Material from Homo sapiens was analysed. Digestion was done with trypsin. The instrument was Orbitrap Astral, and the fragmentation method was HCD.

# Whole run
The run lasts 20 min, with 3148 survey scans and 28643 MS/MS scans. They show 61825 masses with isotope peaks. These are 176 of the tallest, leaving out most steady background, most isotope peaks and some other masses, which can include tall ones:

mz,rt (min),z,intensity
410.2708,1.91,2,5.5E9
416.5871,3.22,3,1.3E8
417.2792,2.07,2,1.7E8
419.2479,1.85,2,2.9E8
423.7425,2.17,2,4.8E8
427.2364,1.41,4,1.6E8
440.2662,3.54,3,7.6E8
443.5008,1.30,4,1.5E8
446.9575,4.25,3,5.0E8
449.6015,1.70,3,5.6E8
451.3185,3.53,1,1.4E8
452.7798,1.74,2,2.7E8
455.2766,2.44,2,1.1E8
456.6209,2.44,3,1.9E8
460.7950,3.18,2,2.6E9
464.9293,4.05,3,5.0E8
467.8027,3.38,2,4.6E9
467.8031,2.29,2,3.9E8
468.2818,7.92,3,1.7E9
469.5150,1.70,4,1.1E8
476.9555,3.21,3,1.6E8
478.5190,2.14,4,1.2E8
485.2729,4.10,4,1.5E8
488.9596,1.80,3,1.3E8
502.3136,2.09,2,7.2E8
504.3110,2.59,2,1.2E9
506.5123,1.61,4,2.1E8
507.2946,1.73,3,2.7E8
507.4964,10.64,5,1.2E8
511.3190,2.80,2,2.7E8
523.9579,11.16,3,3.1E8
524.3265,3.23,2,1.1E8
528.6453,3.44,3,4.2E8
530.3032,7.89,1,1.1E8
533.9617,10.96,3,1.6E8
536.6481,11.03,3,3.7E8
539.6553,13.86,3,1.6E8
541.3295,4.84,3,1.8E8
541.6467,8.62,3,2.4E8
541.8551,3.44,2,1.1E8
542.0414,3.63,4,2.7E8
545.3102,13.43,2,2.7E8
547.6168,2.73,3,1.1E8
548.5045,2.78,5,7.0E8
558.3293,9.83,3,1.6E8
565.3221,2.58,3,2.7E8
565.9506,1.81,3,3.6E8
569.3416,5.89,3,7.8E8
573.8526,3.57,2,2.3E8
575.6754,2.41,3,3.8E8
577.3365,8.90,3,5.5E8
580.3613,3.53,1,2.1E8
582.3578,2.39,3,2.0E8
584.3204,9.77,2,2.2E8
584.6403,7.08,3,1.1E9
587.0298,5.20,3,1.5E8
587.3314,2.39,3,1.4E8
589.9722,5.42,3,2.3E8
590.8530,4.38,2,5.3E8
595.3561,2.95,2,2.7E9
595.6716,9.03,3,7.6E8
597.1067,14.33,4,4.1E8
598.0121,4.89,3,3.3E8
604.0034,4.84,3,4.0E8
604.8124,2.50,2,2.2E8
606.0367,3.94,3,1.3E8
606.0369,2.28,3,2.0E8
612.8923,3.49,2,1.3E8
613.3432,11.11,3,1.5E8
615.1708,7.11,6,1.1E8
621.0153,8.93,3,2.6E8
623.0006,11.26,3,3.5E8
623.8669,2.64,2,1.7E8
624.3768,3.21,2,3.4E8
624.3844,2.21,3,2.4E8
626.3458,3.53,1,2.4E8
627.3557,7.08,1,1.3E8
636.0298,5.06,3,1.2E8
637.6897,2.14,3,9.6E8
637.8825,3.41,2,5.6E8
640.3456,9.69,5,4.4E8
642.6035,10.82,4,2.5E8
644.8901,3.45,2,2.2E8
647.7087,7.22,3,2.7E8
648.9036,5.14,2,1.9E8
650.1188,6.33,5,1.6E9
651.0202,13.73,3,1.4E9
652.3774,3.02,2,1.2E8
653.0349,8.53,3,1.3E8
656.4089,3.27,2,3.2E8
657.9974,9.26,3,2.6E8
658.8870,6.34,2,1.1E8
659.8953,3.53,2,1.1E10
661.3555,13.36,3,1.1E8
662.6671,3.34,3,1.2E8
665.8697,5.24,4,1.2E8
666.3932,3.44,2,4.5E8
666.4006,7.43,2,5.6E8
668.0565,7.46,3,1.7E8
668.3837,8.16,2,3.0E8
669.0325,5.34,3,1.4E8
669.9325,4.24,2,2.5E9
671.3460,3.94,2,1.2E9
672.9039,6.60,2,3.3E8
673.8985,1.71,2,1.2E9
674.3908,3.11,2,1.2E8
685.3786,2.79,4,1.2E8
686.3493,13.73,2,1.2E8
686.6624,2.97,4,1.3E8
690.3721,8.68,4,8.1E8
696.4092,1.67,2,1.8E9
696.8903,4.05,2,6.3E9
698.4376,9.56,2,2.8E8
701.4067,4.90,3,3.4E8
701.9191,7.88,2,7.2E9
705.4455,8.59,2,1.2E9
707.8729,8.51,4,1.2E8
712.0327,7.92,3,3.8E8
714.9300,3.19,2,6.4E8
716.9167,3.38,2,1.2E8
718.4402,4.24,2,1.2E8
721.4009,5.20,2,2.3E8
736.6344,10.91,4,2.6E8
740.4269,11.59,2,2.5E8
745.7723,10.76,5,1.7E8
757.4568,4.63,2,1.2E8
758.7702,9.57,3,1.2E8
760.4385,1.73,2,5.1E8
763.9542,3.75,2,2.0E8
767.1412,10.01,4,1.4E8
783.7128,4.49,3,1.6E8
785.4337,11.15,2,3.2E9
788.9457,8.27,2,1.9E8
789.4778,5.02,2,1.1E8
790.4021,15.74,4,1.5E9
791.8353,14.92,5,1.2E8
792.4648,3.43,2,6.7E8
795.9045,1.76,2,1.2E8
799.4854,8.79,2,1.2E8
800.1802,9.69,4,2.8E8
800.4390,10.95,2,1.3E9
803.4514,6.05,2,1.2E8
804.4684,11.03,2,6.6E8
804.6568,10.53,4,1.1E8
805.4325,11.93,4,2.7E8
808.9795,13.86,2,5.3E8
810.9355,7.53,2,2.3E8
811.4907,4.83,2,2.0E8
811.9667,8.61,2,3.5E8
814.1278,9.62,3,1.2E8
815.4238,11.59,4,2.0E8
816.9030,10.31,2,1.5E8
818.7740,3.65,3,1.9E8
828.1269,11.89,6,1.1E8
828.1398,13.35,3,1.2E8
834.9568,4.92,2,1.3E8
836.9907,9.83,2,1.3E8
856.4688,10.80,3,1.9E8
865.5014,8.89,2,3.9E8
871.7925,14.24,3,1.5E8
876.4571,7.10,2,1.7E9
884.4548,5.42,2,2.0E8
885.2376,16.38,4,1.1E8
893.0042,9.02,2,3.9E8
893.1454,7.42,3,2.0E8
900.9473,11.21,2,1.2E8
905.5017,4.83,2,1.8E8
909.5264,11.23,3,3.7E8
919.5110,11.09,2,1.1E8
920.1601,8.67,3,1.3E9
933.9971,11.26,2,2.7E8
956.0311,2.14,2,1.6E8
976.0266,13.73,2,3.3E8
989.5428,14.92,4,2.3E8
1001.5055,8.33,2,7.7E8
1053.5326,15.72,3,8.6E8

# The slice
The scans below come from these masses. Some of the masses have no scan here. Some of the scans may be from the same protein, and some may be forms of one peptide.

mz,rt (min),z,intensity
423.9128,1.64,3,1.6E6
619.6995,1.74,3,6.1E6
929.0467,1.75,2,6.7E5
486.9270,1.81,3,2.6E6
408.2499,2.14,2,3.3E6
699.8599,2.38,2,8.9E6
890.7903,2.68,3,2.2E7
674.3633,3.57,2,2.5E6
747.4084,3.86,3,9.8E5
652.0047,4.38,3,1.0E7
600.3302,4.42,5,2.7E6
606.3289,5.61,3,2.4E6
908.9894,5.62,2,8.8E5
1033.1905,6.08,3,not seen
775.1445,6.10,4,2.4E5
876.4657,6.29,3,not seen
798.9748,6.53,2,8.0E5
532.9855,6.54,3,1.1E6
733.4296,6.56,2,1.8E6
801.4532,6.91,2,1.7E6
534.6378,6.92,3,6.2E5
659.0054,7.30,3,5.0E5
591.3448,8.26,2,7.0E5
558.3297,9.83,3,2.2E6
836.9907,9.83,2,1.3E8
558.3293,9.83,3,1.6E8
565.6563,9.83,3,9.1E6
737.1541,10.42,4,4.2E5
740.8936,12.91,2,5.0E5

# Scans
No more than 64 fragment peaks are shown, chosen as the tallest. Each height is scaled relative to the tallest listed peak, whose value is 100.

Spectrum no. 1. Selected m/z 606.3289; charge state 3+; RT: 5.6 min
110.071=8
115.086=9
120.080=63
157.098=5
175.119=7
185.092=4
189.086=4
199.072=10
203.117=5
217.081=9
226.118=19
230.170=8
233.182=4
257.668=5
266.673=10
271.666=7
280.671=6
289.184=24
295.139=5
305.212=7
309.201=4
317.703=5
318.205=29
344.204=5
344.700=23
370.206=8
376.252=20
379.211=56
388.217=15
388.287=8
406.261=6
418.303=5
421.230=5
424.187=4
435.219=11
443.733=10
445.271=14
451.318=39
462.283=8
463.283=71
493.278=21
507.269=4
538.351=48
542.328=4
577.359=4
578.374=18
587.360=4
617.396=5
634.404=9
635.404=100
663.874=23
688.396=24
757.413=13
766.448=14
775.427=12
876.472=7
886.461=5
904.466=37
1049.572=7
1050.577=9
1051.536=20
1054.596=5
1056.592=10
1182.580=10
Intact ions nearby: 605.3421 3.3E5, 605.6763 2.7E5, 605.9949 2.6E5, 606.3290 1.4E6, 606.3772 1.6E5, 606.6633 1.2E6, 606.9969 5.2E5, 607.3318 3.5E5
Assigned peaks: 451.318 [y1]; 538.351 [y2]; 635.404 [y3]; 318.205 [y3 2+]; 766.448 [y4]; 376.252 [b1]; 463.283 [b2]; 688.396 [b4]; 775.427 [b5]; 904.466 [b6]; 1051.536 [b7]; 1182.580 [b8]; 617.396 [y3-H2O]; 309.201 [y3-H2O 2+]; 445.271 [b2-H2O]; 542.328 [b3-H2O]; 757.413 [b5-H2O]; 886.461 [b6-H2O]; 876.472 [a6]; 157.098 [internal-SP-CO]; 185.092 [internal-SP]; 189.086 [internal-SE-CO]; 199.072 [internal-SE-H2O]; 217.081 [internal-SE]; 226.118 [internal-PQ]; 120.080 [F immonium]; 305.212 [cleaved tag]
Possible sequences: {"[TMTpro]-ASPQSEFMPSK[TMTpro]": 0.99}

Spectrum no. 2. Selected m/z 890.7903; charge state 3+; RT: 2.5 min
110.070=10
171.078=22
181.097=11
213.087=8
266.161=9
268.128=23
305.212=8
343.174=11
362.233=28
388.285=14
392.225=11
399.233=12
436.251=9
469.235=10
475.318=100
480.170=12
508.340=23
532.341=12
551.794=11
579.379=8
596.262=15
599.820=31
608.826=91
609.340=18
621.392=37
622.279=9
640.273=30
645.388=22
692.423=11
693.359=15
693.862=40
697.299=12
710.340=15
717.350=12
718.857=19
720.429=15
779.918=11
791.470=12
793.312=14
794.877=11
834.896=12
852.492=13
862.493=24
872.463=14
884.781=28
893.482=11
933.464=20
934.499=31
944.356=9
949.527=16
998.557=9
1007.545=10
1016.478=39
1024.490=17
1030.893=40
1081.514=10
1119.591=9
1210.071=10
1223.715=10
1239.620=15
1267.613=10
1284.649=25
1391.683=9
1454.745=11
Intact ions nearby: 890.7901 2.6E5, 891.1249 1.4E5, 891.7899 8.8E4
Assigned peaks: 508.340 [y2]; 621.392 [y3]; 949.527 [y7]; 1119.591 [y9]; 608.826 [y10 2+]; 693.862 [y12 2+]; 362.233 [b1]; 475.318 [b2]; 645.388 [b4]; 1284.649 [b11]; 551.794 [y9-NH3 2+]; 599.820 [y10-H2O 2+]; 1267.613 [b11-NH3]; 884.781 [precursor-H2O 3+]; 171.078 [internal-P[Oxidation]G]; 268.128 [internal-P[Oxidation]GP]; 305.212 [cleaved tag]
Possible sequences: {"[TMTpro]-GLP[Oxidation]GPP[Oxidation]GSNGNP[Oxidation]GPP[Oxidation]GPSGSP[Oxidation]GK[TMTpro]": 0.35}

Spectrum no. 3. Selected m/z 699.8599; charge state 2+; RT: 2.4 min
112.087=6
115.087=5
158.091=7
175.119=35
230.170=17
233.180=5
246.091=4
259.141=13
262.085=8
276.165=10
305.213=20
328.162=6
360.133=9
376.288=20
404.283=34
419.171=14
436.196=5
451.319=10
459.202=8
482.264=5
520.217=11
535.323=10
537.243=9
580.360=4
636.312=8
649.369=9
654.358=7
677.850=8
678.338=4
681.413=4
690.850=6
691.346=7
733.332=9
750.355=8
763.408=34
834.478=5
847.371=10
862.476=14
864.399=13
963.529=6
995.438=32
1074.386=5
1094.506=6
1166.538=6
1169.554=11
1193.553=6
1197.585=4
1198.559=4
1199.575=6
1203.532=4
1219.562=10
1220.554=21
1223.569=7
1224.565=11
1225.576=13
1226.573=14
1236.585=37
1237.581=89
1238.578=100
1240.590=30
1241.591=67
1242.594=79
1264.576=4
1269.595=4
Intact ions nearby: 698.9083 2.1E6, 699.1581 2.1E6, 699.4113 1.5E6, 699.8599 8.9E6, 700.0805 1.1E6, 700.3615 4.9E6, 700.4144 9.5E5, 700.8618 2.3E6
Assigned peaks: 175.119 [y1]; 276.165 [y2]; 436.196 [y3]; 537.243 [y4]; 636.312 [y5]; 750.355 [y6]; 864.399 [y7]; 995.438 [y8]; 404.283 [b1]; 535.323 [b2]; 649.369 [b3]; 763.408 [b4]; 862.476 [b5]; 963.529 [b6]; 158.091 [y1-NH3]; 259.141 [y2-NH3]; 419.171 [y3-NH3]; 520.217 [y4-NH3]; 733.332 [y6-NH3]; 847.371 [y7-NH3]; 376.288 [a1]; 834.478 [a5]; 690.850 [precursor-H2O 2+]; 691.346 [precursor-NH3 2+]; 328.162 [internal-NNV]; 360.133 [internal-MNN]; 459.202 [internal-MNNV]; 112.087 [R-NH3 immonium]; 305.213 [cleaved tag]
Possible sequences: {"[TMTpro]-VMNNVTC[Carbamidomethyl]TR": 0.99}

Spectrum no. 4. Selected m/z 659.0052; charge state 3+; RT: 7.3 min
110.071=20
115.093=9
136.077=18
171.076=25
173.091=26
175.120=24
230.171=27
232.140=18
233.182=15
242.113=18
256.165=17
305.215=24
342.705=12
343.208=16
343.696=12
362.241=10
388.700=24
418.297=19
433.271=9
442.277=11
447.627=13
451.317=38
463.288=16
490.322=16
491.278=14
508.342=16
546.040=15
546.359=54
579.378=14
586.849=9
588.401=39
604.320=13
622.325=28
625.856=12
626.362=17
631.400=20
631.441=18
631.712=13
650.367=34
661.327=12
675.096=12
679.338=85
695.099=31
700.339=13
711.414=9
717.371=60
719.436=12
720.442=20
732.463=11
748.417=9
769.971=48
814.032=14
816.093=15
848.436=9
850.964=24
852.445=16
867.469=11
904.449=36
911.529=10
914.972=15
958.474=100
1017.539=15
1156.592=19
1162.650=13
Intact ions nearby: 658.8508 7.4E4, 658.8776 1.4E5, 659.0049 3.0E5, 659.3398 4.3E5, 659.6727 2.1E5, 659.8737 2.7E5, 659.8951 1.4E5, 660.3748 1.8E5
Assigned peaks: 175.120 [y1]; 604.320 [y6]; 717.371 [y7]; 958.474 [y10]; 362.241 [b1]; 491.278 [b2]; 622.325 [b3]; 679.338 [b4]; 904.449 [b7]; 1017.539 [b8]; 700.339 [y7-NH3]; 661.327 [b4-H2O]; 463.288 [a2]; 242.113 [internal-P[Oxidation]GA]; 305.215 [cleaved tag]
Possible sequences: {"[TMTpro]-GEMGPAGIP[Oxidation]GAP[Oxidation]GLMGAR": 0.70}

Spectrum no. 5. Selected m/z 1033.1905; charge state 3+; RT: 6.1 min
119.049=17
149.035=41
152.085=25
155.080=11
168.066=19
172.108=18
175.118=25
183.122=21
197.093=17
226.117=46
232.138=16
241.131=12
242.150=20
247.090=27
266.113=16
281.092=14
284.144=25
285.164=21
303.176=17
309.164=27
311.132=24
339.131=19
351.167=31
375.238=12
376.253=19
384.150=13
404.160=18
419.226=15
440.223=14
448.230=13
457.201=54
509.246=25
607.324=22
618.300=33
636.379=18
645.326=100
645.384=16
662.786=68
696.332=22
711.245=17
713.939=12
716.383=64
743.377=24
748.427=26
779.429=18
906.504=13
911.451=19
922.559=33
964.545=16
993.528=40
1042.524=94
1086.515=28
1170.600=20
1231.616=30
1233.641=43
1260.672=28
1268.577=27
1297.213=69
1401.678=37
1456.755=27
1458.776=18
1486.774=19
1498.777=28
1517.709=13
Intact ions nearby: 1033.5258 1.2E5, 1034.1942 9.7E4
Assigned peaks: 175.118 [y1]; 232.138 [y2]; 303.176 [y3]; 645.326 [y7]; 716.383 [y8]; 1042.524 [y12]; 1170.600 [y13]; 1401.678 [y16]; 376.253 [b1]; 645.384 [b4]; 906.504 [b6]; 993.528 [b7]; 1486.774 [b12]; 285.164 [y3-H2O]; 457.201 [internal-PGSSQ]
Possible sequences: {"[TMTpro]-APATFNSPGNPQLPGSSQPAASAPSSAAGR": 0.90}

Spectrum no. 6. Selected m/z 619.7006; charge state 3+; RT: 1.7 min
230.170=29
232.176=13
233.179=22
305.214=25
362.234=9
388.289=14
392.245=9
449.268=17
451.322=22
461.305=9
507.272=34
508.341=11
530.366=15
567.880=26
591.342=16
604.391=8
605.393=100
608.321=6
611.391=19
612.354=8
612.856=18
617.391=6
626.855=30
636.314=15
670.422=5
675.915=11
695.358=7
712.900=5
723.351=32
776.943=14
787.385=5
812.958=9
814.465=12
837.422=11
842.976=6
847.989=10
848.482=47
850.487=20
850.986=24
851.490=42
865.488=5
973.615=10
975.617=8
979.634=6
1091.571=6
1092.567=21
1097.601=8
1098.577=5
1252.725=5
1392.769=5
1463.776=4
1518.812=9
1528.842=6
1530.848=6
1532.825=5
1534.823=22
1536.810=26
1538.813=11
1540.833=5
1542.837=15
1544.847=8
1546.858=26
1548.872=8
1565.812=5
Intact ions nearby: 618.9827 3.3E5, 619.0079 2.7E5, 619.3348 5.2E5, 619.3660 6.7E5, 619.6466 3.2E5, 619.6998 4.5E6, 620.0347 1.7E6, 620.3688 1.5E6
Assigned peaks: 451.322 [y1]; 508.341 [y2]; 605.393 [y3]; 567.880 [y5 2+]; 611.391 [y6 2+]; 675.915 [y7 2+]; 392.245 [b1]; 507.272 [b2]; 636.314 [b3]; 723.351 [b4]; 626.855 [b6 2+]; 608.321 [a3]; 695.358 [a4]; 617.391 [internal-SPK[TMTpro]]; 305.214 [cleaved tag]
Possible sequences: {"[TMTpro]-SDESPK[TMTpro]PGK[TMTpro]": 0.99}

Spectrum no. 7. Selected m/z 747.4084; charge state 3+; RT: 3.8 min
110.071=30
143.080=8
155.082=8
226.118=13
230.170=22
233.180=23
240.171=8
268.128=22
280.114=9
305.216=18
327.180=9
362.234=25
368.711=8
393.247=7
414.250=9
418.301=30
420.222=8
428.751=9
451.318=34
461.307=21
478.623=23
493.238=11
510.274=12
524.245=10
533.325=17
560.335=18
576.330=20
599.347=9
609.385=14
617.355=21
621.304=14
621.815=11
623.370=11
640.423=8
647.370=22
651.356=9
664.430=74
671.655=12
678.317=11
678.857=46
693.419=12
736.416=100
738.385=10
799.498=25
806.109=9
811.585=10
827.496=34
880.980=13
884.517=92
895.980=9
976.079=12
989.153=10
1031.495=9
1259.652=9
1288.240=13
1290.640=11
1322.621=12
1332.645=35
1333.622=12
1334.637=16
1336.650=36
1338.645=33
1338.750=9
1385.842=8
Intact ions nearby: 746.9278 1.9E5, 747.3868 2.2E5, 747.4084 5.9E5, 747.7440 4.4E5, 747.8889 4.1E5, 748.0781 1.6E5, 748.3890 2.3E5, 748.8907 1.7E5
Assigned peaks: 451.318 [y1]; 623.370 [y3]; 736.416 [y4]; 368.711 [y4 2+]; 1259.652 [y10]; 678.857 [y11 2+]; 362.234 [b1]; 560.335 [b3]; 617.355 [b4]; 827.496 [b6]; 884.517 [b7]; 621.815 [y10-NH3 2+]; 599.347 [b4-H2O]; 799.498 [a6]; 226.118 [internal-GPA]; 268.128 [internal-GPP[Oxidation]]; 493.238 [internal-PP[Oxidation]GPAG]; 524.245 [internal-P[Oxidation]GPAGQ]; 305.216 [cleaved tag]
Possible sequences: {"[TMTpro]-GPTGPIGPP[Oxidation]GPAGQP[Oxidation]GDK[TMTpro]": 0.70}

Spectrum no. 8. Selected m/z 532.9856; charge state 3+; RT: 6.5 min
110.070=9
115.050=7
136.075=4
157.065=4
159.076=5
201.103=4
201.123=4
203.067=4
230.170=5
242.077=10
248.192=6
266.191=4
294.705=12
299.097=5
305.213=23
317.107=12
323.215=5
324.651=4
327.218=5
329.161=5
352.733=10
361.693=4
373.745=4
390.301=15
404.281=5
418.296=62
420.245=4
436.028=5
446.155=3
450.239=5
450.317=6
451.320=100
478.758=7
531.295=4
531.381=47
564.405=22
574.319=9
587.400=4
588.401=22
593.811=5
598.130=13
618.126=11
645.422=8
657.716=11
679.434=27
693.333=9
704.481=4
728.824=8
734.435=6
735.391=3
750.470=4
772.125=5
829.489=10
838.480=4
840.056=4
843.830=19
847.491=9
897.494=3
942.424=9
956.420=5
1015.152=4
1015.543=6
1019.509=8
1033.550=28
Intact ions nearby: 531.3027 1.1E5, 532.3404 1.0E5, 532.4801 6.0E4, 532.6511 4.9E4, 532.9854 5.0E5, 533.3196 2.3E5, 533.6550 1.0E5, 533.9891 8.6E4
Assigned peaks: 451.320 [y1]; 564.405 [y2]; 679.434 [y3]; 750.470 [y4]; 418.296 [b1]; 531.381 [b2]; 588.401 [b3]; 645.422 [b4]; 847.491 [b6]; 1033.550 [b8]; 829.489 [b6-H2O]; 1015.543 [b8-H2O]; 390.301 [a1]; 115.050 [internal-GG]; 203.067 [internal-SD]; 317.107 [internal-GGSD]; 305.213 [cleaved tag]
Possible sequences: {"[TMTpro]-IIGGSDADIK[TMTpro]": 0.99}

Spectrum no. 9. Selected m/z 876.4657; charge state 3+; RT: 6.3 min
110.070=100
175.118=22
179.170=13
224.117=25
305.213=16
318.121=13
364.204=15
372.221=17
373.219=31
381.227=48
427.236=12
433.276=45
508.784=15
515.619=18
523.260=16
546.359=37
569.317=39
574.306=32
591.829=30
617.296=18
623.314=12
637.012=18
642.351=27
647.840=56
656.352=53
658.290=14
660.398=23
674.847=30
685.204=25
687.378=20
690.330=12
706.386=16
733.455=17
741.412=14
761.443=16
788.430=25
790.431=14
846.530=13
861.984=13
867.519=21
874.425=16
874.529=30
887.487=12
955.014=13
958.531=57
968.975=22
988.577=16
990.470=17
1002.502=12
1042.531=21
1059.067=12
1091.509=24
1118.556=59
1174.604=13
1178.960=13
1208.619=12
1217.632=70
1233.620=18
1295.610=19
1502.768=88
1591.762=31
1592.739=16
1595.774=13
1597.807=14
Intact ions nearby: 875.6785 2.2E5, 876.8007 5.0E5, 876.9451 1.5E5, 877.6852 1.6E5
Assigned peaks: 175.118 [y1]; 373.219 [y3]; 687.378 [y6]; 788.430 [y7]; 887.487 [y8]; 958.531 [y9]; 1118.556 [y10]; 1217.632 [y11]; 1502.768 [y14]; 433.276 [b1]; 546.359 [b2]; 660.398 [b3]; 761.443 [b4]; 874.529 [b5]; 988.577 [b6]; 591.829 [b8 2+]; 656.352 [b9 2+]; 647.840 [b9-NH3 2+]; 733.455 [a4]; 110.070 [H immonium]; 305.213 [cleaved tag]
Possible sequences: {"[TMTpro]-QINTLNHGEVVC[Carbamidomethyl]AVTISNPTR": 0.99}

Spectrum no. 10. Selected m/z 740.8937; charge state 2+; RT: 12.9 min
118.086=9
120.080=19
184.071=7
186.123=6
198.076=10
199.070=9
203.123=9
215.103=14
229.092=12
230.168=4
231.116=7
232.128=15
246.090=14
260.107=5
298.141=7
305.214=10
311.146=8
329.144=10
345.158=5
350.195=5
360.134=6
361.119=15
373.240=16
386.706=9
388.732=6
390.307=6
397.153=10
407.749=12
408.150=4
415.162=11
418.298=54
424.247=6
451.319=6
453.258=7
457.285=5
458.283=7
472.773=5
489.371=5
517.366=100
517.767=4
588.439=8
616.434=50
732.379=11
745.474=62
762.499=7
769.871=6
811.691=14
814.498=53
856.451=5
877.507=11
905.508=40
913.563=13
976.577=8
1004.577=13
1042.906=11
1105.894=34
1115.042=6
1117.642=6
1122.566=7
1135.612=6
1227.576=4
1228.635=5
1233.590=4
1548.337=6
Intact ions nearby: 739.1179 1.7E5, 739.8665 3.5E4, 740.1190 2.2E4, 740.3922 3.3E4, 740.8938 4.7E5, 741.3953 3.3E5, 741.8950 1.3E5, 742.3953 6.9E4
Assigned peaks: 118.086 [y1]; 232.128 [y2]; 418.298 [b1]; 517.366 [b2]; 616.434 [b3]; 745.474 [b4]; 905.508 [b5]; 1004.577 [b6]; 1135.612 [b7]; 215.103 [y2-NH3]; 329.144 [y3-NH3]; 390.307 [a1]; 489.371 [a2]; 588.439 [a3]; 877.507 [a5]; 976.577 [a6]; 732.379 [precursor-NH3 2+]; 203.123 [internal-VM-CO]; 229.092 [internal-NN]; 231.116 [internal-VM]; 246.090 [internal-MN]; 260.107 [internal-C[Carbamidomethyl]V]; 345.158 [internal-VMN]; 360.134 [internal-MNN]; 305.214 [cleaved tag]
Possible sequences: {"[TMTpro]-LVVEC[Carbamidomethyl]VMNNV": 0.99}

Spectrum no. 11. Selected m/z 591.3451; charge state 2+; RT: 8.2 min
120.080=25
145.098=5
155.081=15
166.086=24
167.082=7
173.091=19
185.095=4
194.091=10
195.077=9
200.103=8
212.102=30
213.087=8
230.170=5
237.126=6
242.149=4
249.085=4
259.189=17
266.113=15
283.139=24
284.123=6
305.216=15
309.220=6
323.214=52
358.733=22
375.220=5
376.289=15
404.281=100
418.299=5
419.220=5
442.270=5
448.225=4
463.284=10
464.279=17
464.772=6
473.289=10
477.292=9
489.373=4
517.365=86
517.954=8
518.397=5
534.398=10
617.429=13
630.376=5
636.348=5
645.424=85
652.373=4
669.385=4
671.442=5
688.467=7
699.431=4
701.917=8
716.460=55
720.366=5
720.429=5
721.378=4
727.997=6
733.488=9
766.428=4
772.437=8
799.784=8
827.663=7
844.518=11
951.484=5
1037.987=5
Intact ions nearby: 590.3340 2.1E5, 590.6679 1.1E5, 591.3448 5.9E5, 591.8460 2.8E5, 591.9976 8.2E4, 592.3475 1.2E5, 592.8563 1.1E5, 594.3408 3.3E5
Assigned peaks: 166.086 [y1]; 237.126 [y2]; 404.281 [b1]; 517.365 [b2]; 645.424 [b3]; 716.460 [b4]; 844.518 [b5]; 699.431 [b4-NH3]; 376.289 [a1]; 489.373 [a2]; 617.429 [a3]; 688.467 [a4]; 145.098 [internal-TA-CO]; 155.081 [internal-TA-H2O]; 173.091 [internal-TA]; 200.103 [internal-QA]; 242.149 [internal-IQ]; 120.080 [F immonium]
Possible sequences: {"[TMTpro]-VIQAQTAF": 0.99}

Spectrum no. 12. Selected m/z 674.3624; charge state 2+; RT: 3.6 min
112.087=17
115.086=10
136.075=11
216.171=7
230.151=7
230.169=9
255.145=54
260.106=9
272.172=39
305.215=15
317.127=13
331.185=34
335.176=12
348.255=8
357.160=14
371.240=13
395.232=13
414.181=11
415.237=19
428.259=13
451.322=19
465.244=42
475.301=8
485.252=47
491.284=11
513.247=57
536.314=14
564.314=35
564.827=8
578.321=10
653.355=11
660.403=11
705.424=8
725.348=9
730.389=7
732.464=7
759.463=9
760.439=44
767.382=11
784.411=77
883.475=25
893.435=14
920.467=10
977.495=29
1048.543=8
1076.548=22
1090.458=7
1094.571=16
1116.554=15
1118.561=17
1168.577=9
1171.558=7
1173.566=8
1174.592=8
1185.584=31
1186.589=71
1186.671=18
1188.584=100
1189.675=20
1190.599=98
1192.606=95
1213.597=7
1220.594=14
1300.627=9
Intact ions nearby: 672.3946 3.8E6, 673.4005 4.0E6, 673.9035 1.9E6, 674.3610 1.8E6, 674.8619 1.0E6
Assigned peaks: 272.172 [y2]; 371.240 [y3]; 428.259 [y4]; 784.411 [y7]; 883.475 [y8]; 465.244 [b1]; 564.314 [b2]; 760.439 [b4]; 920.467 [b5]; 977.495 [b6]; 1076.548 [b7]; 255.145 [y2-NH3]; 767.382 [y7-NH3]; 536.314 [a2]; 317.127 [internal-VC[Carbamidomethyl]G]; 357.160 [internal-PVC[Carbamidomethyl]]; 414.181 [internal-PVC[Carbamidomethyl]G]; 513.247 [internal-PVC[Carbamidomethyl]GV]; 112.087 [R-NH3 immonium]; 305.215 [cleaved tag]
Possible sequences: {"[TMTpro]-C[Carbamidomethyl]VPVC[Carbamidomethyl]GVPR": 0.99}

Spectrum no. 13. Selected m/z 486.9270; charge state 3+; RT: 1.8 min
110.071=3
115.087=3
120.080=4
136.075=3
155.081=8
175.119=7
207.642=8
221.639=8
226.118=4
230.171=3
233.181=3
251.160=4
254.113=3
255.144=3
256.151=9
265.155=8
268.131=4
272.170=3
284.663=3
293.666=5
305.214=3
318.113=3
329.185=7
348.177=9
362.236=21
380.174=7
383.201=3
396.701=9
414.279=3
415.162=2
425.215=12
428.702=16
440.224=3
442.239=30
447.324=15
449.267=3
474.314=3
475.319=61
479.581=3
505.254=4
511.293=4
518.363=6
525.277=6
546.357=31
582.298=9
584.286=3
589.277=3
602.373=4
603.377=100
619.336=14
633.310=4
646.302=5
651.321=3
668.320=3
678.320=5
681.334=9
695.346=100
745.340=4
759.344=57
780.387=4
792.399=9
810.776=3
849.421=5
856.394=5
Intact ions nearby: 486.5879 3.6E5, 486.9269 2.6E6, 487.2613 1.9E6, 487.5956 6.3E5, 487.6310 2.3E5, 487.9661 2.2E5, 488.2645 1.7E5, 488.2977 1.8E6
Assigned peaks: 175.119 [y1]; 272.170 [y2]; 442.239 [y4]; 589.277 [y5]; 646.302 [y6]; 759.344 [y7]; 380.174 [y7 2+]; 856.394 [y8]; 428.702 [y8 2+]; 362.236 [b1]; 475.319 [b2]; 546.357 [b3]; 603.377 [b4]; 255.144 [y2-NH3]; 425.215 [y4-NH3]; 525.277 [y5-CH4SO]; 582.298 [y6-CH4SO]; 695.346 [y7-CH4SO]; 348.177 [y7-CH4SO 2+]; 792.399 [y8-CH4SO]; 396.701 [y8-CH4SO 2+]; 849.421 [y9-CH4SO]; 447.324 [a2]; 518.363 [a3]; 155.081 [internal-GP]; 226.118 [internal-AGP]; 268.131 [internal-GPP[Oxidation]]; 318.113 [internal-P[Oxidation]GM[Oxidation]]; 415.162 [internal-PP[Oxidation]GM[Oxidation]]; 305.214 [cleaved tag]
Possible sequences: {"[TMTpro]-GLAGPP[Oxidation]GM[Oxidation]P[Oxidation]GPR": 0.75}

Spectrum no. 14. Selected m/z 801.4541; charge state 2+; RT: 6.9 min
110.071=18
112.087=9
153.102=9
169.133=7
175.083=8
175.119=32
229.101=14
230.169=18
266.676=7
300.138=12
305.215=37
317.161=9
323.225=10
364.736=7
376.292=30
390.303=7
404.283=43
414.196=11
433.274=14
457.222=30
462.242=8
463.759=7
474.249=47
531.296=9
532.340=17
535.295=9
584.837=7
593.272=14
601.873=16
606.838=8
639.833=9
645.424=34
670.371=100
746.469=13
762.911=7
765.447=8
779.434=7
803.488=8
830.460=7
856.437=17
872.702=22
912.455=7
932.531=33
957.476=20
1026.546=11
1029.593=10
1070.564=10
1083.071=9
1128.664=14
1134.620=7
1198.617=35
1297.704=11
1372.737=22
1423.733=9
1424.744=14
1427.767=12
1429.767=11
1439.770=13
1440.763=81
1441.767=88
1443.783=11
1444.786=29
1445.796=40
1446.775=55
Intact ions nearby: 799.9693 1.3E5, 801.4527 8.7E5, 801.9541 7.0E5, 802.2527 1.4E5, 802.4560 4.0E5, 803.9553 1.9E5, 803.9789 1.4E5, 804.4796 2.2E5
Assigned peaks: 175.119 [y1]; 474.249 [y4]; 670.371 [y6]; 856.437 [y8]; 957.476 [y9]; 1070.564 [y10]; 1198.617 [y11]; 404.283 [b1]; 532.340 [b2]; 645.424 [b3]; 746.469 [b4]; 803.488 [b5]; 932.531 [b6]; 1029.593 [b7]; 1128.664 [b8]; 1427.767 [b11]; 457.222 [y4-NH3]; 376.292 [a1]; 229.101 [internal-PM]; 300.138 [internal-PMA]; 112.087 [R-NH3 immonium]; 305.215 [cleaved tag]
Possible sequences: {"[TMTpro]-VQLTGEPVPMAR": 0.99}

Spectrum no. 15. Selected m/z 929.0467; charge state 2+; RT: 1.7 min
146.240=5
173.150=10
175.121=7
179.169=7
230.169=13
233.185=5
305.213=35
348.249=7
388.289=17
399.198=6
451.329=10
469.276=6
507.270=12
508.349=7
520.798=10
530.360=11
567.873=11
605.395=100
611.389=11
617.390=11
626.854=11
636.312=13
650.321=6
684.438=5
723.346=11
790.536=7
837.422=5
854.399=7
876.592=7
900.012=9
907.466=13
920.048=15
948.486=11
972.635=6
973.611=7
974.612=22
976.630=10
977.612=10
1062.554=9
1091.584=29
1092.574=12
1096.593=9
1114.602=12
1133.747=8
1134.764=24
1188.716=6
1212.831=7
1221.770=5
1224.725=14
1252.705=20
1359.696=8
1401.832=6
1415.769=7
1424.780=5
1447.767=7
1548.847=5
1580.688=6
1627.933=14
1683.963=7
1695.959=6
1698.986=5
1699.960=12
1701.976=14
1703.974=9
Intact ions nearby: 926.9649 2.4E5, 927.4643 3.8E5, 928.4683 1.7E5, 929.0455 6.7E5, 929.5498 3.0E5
The same neutral mass as scan 6, at another charge and at about the same time. Recurring here: that scan's b2, b3, b4, b6 2+, y2, y3, y5 2+ and y6 2+.
Assigned peaks: 508.349 [y2]; 605.395 [y3]; 1134.764 [y5]; 567.873 [y5 2+]; 1221.770 [y6]; 611.389 [y6 2+]; 507.270 [b2]; 636.312 [b3]; 723.346 [b4]; 1252.705 [b6]; 626.854 [b6 2+]; 920.048 [precursor-H2O 2+]; 617.390 [internal-SPK[TMTpro]]; 684.438 [internal-PK[TMTpro]PG]; 305.213 [cleaved tag]
Possible sequences: {"[TMTpro]-SDESPK[TMTpro]PGK[TMTpro]": 0.90}

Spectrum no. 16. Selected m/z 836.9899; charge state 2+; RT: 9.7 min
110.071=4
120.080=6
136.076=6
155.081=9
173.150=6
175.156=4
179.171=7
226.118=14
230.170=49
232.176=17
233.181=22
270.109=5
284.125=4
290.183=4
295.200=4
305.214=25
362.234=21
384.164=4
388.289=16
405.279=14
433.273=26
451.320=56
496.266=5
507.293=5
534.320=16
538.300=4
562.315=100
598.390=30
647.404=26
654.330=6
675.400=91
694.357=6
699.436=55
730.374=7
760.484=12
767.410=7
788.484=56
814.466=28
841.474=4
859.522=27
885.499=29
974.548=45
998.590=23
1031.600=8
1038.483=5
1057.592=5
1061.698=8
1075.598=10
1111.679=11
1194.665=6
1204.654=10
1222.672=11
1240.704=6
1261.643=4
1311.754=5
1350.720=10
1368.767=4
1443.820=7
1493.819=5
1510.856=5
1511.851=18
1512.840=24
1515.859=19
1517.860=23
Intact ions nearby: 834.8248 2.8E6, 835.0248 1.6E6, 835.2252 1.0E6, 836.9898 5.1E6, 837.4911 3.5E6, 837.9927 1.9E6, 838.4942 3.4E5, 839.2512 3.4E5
Assigned peaks: 451.320 [y1]; 598.390 [y2]; 699.436 [y3]; 814.466 [y4]; 885.499 [y5]; 998.590 [y6]; 1111.679 [y7]; 1240.704 [y8]; 1311.754 [y9]; 362.234 [b1]; 433.273 [b2]; 562.315 [b3]; 675.400 [b4]; 788.484 [b5]; 859.522 [b6]; 974.548 [b7]; 1075.598 [b8]; 1222.672 [b9]; 1057.592 [b8-H2O]; 1204.654 [b9-H2O]; 405.279 [a2]; 534.320 [a3]; 647.404 [a4]; 760.484 [a5]; 1194.665 [a9]; 120.080 [F immonium]; 305.214 [cleaved tag]
Possible sequences: {"[TMTpro]-GAEILADTFK[TMTpro]": 0.99}

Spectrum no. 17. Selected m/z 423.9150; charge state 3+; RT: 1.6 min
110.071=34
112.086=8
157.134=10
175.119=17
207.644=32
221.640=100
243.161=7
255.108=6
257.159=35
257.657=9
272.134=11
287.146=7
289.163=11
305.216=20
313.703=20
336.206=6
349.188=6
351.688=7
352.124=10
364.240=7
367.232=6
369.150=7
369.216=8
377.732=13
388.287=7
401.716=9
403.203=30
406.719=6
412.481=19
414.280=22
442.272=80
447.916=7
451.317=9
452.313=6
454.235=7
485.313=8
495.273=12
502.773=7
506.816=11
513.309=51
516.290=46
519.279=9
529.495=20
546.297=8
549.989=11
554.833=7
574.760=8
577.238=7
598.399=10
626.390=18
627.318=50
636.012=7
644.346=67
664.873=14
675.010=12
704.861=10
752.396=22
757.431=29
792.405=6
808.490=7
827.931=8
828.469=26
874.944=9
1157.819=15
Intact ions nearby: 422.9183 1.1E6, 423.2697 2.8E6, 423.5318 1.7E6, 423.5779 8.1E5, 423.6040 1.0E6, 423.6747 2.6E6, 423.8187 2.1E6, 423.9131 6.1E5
Assigned peaks: none
Possible sequences: no reliable match

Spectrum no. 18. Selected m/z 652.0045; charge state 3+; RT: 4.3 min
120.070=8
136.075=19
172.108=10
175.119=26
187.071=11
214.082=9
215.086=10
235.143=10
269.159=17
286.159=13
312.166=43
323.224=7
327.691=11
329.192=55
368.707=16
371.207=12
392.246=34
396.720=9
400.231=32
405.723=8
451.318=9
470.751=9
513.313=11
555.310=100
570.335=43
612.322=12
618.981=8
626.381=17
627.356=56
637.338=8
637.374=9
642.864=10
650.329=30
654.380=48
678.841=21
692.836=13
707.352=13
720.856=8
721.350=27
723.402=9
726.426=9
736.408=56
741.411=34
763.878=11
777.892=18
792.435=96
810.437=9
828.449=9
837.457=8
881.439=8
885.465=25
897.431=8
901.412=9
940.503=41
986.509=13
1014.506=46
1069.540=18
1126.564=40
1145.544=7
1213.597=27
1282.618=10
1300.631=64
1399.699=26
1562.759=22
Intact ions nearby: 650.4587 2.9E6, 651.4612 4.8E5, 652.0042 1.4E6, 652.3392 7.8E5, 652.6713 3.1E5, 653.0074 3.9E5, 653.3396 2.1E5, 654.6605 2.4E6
Assigned peaks: none
Possible sequences: no peptide assigned

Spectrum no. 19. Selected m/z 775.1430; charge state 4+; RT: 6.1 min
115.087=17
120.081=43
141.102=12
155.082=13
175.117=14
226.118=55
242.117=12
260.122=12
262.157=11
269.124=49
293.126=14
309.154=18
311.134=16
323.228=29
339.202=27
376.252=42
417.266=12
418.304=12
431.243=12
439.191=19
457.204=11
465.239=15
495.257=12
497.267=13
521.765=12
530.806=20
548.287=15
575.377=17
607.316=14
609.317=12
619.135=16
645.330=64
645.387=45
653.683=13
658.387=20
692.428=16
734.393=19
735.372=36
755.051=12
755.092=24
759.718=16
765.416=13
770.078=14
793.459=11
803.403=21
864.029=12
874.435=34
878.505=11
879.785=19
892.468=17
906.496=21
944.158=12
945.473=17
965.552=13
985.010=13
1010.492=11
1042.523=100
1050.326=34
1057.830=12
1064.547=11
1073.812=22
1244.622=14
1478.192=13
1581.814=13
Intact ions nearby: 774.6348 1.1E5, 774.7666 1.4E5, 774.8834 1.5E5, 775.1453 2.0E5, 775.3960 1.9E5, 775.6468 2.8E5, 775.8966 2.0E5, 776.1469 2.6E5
Same neutral mass as scan 5, in a different charge state and at about the same time. The peaks in common include that scan's b1, b4, b6, y1, y7 and y12.
Assigned peaks: 175.117 [y1]; 645.330 [y7]; 803.403 [y9]; 874.435 [y10]; 945.473 [y11]; 1042.523 [y12]; 521.765 [y12 2+]; 376.252 [b1]; 645.387 [b4]; 906.496 [b6]; 1244.622 [b10-NH3]; 878.505 [a6]; 269.124 [internal-PGN]; 339.202 [internal-PQL]; 457.204 [internal-PGSSQ]; 495.257 [internal-PAASAP]; 607.316 [internal-PGNPQL]; 120.081 [F immonium]
Possible sequences: {"[TMTpro]-APATFNSPGNPQLPGSSQPAASAPSSAAGR": 0.90}

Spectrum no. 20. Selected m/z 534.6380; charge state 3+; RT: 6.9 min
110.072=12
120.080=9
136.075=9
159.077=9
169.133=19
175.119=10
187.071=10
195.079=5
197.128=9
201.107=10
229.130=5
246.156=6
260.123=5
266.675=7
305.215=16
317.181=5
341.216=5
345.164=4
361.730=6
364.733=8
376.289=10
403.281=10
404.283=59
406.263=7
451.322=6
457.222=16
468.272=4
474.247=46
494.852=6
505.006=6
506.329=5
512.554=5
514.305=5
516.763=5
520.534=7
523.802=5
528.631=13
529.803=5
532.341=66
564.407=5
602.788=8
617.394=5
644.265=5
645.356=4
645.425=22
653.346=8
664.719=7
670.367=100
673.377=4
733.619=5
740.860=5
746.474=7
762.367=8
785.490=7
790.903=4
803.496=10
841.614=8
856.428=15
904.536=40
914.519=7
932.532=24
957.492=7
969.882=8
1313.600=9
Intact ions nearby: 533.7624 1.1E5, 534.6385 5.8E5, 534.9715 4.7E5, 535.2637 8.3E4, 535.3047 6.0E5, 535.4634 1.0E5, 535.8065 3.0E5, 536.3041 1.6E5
The same neutral mass as scan 14, at another charge and at about the same time. Recurring here: scan 14's b4, b5, b6, y1, y4, y6, y8 and y9.
Assigned peaks: 175.119 [y1]; 246.156 [y2]; 474.247 [y4]; 670.367 [y6]; 856.428 [y8]; 957.492 [y9]; 404.283 [b1]; 532.341 [b2]; 645.425 [b3]; 746.474 [b4]; 803.496 [b5]; 932.532 [b6]; 229.130 [y2-NH3]; 457.222 [y4-NH3]; 653.346 [y6-NH3]; 785.490 [b5-H2O]; 914.519 [b6-H2O]; 376.289 [a1]; 904.536 [a6]; 528.631 [precursor-H2O 3+]; 159.077 [internal-TG]; 169.133 [internal-PV-CO]; 187.071 [internal-GE]; 197.128 [internal-PV]; 305.215 [cleaved tag]
Possible sequences: {"[TMTpro]-VQLTGEPVPMAR": 0.99}

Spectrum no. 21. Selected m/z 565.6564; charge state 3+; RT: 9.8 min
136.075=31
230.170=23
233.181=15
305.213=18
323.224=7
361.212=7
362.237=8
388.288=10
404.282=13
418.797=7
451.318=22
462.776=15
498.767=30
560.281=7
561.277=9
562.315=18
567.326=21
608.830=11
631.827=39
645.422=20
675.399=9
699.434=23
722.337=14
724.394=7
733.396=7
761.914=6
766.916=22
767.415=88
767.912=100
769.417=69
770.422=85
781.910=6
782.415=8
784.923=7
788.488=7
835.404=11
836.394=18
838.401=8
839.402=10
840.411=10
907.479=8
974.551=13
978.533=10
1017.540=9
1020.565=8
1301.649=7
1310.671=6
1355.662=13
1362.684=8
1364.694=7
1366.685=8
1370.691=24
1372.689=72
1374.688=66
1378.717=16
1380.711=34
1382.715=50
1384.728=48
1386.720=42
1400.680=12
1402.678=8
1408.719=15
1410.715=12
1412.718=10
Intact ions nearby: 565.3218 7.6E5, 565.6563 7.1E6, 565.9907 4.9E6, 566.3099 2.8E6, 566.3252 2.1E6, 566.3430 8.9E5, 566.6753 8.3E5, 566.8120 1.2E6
Assigned peaks: 451.318 [y1]; 699.434 [y3]; 907.479 [y5]; 1020.565 [y6]; 567.326 [y7 2+]; 362.237 [b1]; 562.315 [b3]; 675.399 [b4]; 788.488 [b5]; 305.213 [cleaved tag]
Possible sequences: {"[TMTpro]-GAEILADTFK[TMTpro] and a sodium ion in place of a proton (+21.982 Da), position not fixed by the fragments": 0.40}

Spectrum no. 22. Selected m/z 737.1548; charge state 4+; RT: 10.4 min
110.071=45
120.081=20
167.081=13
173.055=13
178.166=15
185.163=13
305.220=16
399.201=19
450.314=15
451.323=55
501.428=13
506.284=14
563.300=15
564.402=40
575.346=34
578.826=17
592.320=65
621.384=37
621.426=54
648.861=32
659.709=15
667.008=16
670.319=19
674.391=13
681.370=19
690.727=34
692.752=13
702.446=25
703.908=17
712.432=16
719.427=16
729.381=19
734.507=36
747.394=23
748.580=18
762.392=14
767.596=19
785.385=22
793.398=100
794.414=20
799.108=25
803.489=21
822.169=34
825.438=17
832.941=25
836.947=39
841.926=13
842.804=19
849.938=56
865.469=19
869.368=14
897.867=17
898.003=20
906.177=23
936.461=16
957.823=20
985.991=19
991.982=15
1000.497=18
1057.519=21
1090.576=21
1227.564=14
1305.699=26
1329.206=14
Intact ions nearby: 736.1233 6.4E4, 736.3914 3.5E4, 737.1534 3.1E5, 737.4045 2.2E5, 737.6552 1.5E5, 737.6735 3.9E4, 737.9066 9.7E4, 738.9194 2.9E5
Assigned peaks: 451.323 [y1]; 564.402 [y2]; 621.426 [y3]; 734.507 [y4]; 825.438 [y12 2+]; 702.446 [b4]; 803.489 [b5]; 592.320 [b8 2+]; 648.861 [b9 2+]; 793.398 [b11 2+]; 849.938 [b12 2+]; 110.071 [H immonium]
Possible sequences: {"[TMTpro]-NGLLTEHNIC[Carbamidomethyl]EIN[Deamidated]GQNVIGLK[TMTpro]": 0.70, "[TMTpro]-NGLLTEHNIC[Carbamidomethyl]EINGQN[Deamidated]VIGLK[TMTpro]": 0.15}

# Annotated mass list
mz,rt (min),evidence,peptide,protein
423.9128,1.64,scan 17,not assigned,-
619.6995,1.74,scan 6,[TMTpro]-SDESPK[TMTpro]PGK[TMTpro],ANLN
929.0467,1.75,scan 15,[TMTpro]-SDESPK[TMTpro]PGK[TMTpro],ANLN
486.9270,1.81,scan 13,[TMTpro]-GLAGPP[Oxidation]GM[Oxidation]P[Oxidation]GPR (uncertain),"COL3A1, if the peptide is right"
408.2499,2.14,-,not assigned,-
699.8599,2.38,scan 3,[TMTpro]-VMNNVTC[Carbamidomethyl]TR,FABP5
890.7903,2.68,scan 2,[TMTpro]-GLP[Oxidation]GPP[Oxidation]GSNGNP[Oxidation]GPP[Oxidation]GPSGSP[Oxidation]GK[TMTpro] (only a guess),"COL3A1, if the peptide is right"
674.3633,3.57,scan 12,[TMTpro]-C[Carbamidomethyl]VPVC[Carbamidomethyl]GVPR,C1S
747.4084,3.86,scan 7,[TMTpro]-GPTGPIGPP[Oxidation]GPAGQP[Oxidation]GDK[TMTpro] (uncertain),"COL3A1, if the peptide is right"
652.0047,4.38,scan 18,not assigned,-
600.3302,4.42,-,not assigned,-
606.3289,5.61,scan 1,[TMTpro]-ASPQSEFMPSK[TMTpro],ANLN
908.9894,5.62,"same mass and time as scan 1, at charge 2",[TMTpro]-ASPQSEFMPSK[TMTpro],ANLN
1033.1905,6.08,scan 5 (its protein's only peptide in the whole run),[TMTpro]-APATFNSPGNPQLPGSSQPAASAPSSAAGR,GPRIN3 (rests on one peptide)
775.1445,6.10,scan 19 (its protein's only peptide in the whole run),[TMTpro]-APATFNSPGNPQLPGSSQPAASAPSSAAGR,GPRIN3 (rests on one peptide)
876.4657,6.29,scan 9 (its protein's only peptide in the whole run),[TMTpro]-QINTLNHGEVVC[Carbamidomethyl]AVTISNPTR,TLE1 (or a close relative) (rests on one peptide)
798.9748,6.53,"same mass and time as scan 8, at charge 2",[TMTpro]-IIGGSDADIK[TMTpro],C1S
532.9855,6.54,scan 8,[TMTpro]-IIGGSDADIK[TMTpro],C1S
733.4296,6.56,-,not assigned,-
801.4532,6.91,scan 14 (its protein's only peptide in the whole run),[TMTpro]-VQLTGEPVPMAR,PVR (rests on one peptide)
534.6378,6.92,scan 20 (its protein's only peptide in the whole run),[TMTpro]-VQLTGEPVPMAR,PVR (rests on one peptide)
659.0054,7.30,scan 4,[TMTpro]-GEMGPAGIP[Oxidation]GAP[Oxidation]GLMGAR (uncertain),"COL3A1, if the peptide is right"
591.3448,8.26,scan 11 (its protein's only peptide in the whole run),[TMTpro]-VIQAQTAF,SDCBP (rests on one peptide)
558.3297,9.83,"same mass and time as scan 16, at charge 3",[TMTpro]-GAEILADTFK[TMTpro],DDAH1
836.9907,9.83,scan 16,[TMTpro]-GAEILADTFK[TMTpro],DDAH1
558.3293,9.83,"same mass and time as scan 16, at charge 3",[TMTpro]-GAEILADTFK[TMTpro],DDAH1
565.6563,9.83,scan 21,"[TMTpro]-GAEILADTFK[TMTpro] plus a sodium ion in place of a proton (+21.982 Da), site not determined (only a guess)","DDAH1, if the peptide is right"
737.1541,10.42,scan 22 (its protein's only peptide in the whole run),[TMTpro]-NGLLTEHNIC[Carbamidomethyl]EIN[Deamidated]GQNVIGLK[TMTpro] (uncertain),SDCBP (rests on one peptide)
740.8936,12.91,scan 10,[TMTpro]-LVVEC[Carbamidomethyl]VMNNV,FABP5

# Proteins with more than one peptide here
- Scans 1, 6 and 15: 2 peptides of Anillin (ANLN, Q9NQW6). These scans cover residues 639-647 and 791-801 of its 1124 residues.
- Scans 3 and 10: 2 peptides of Fatty acid-binding protein 5 (FABP5, Q01469). These scans cover residues 116-129 of its 135 residues.
- Scans 8 and 12: 2 peptides of Complement C1s subcomponent (C1S, P09871). These scans cover residues 421-429 and 438-447 of its 688 residues.
- Scans 11 and 22: 2 peptides of Syntenin-1 (SDCBP, O00560). These scans cover residues 15-22 and 230-250 of its 298 residues.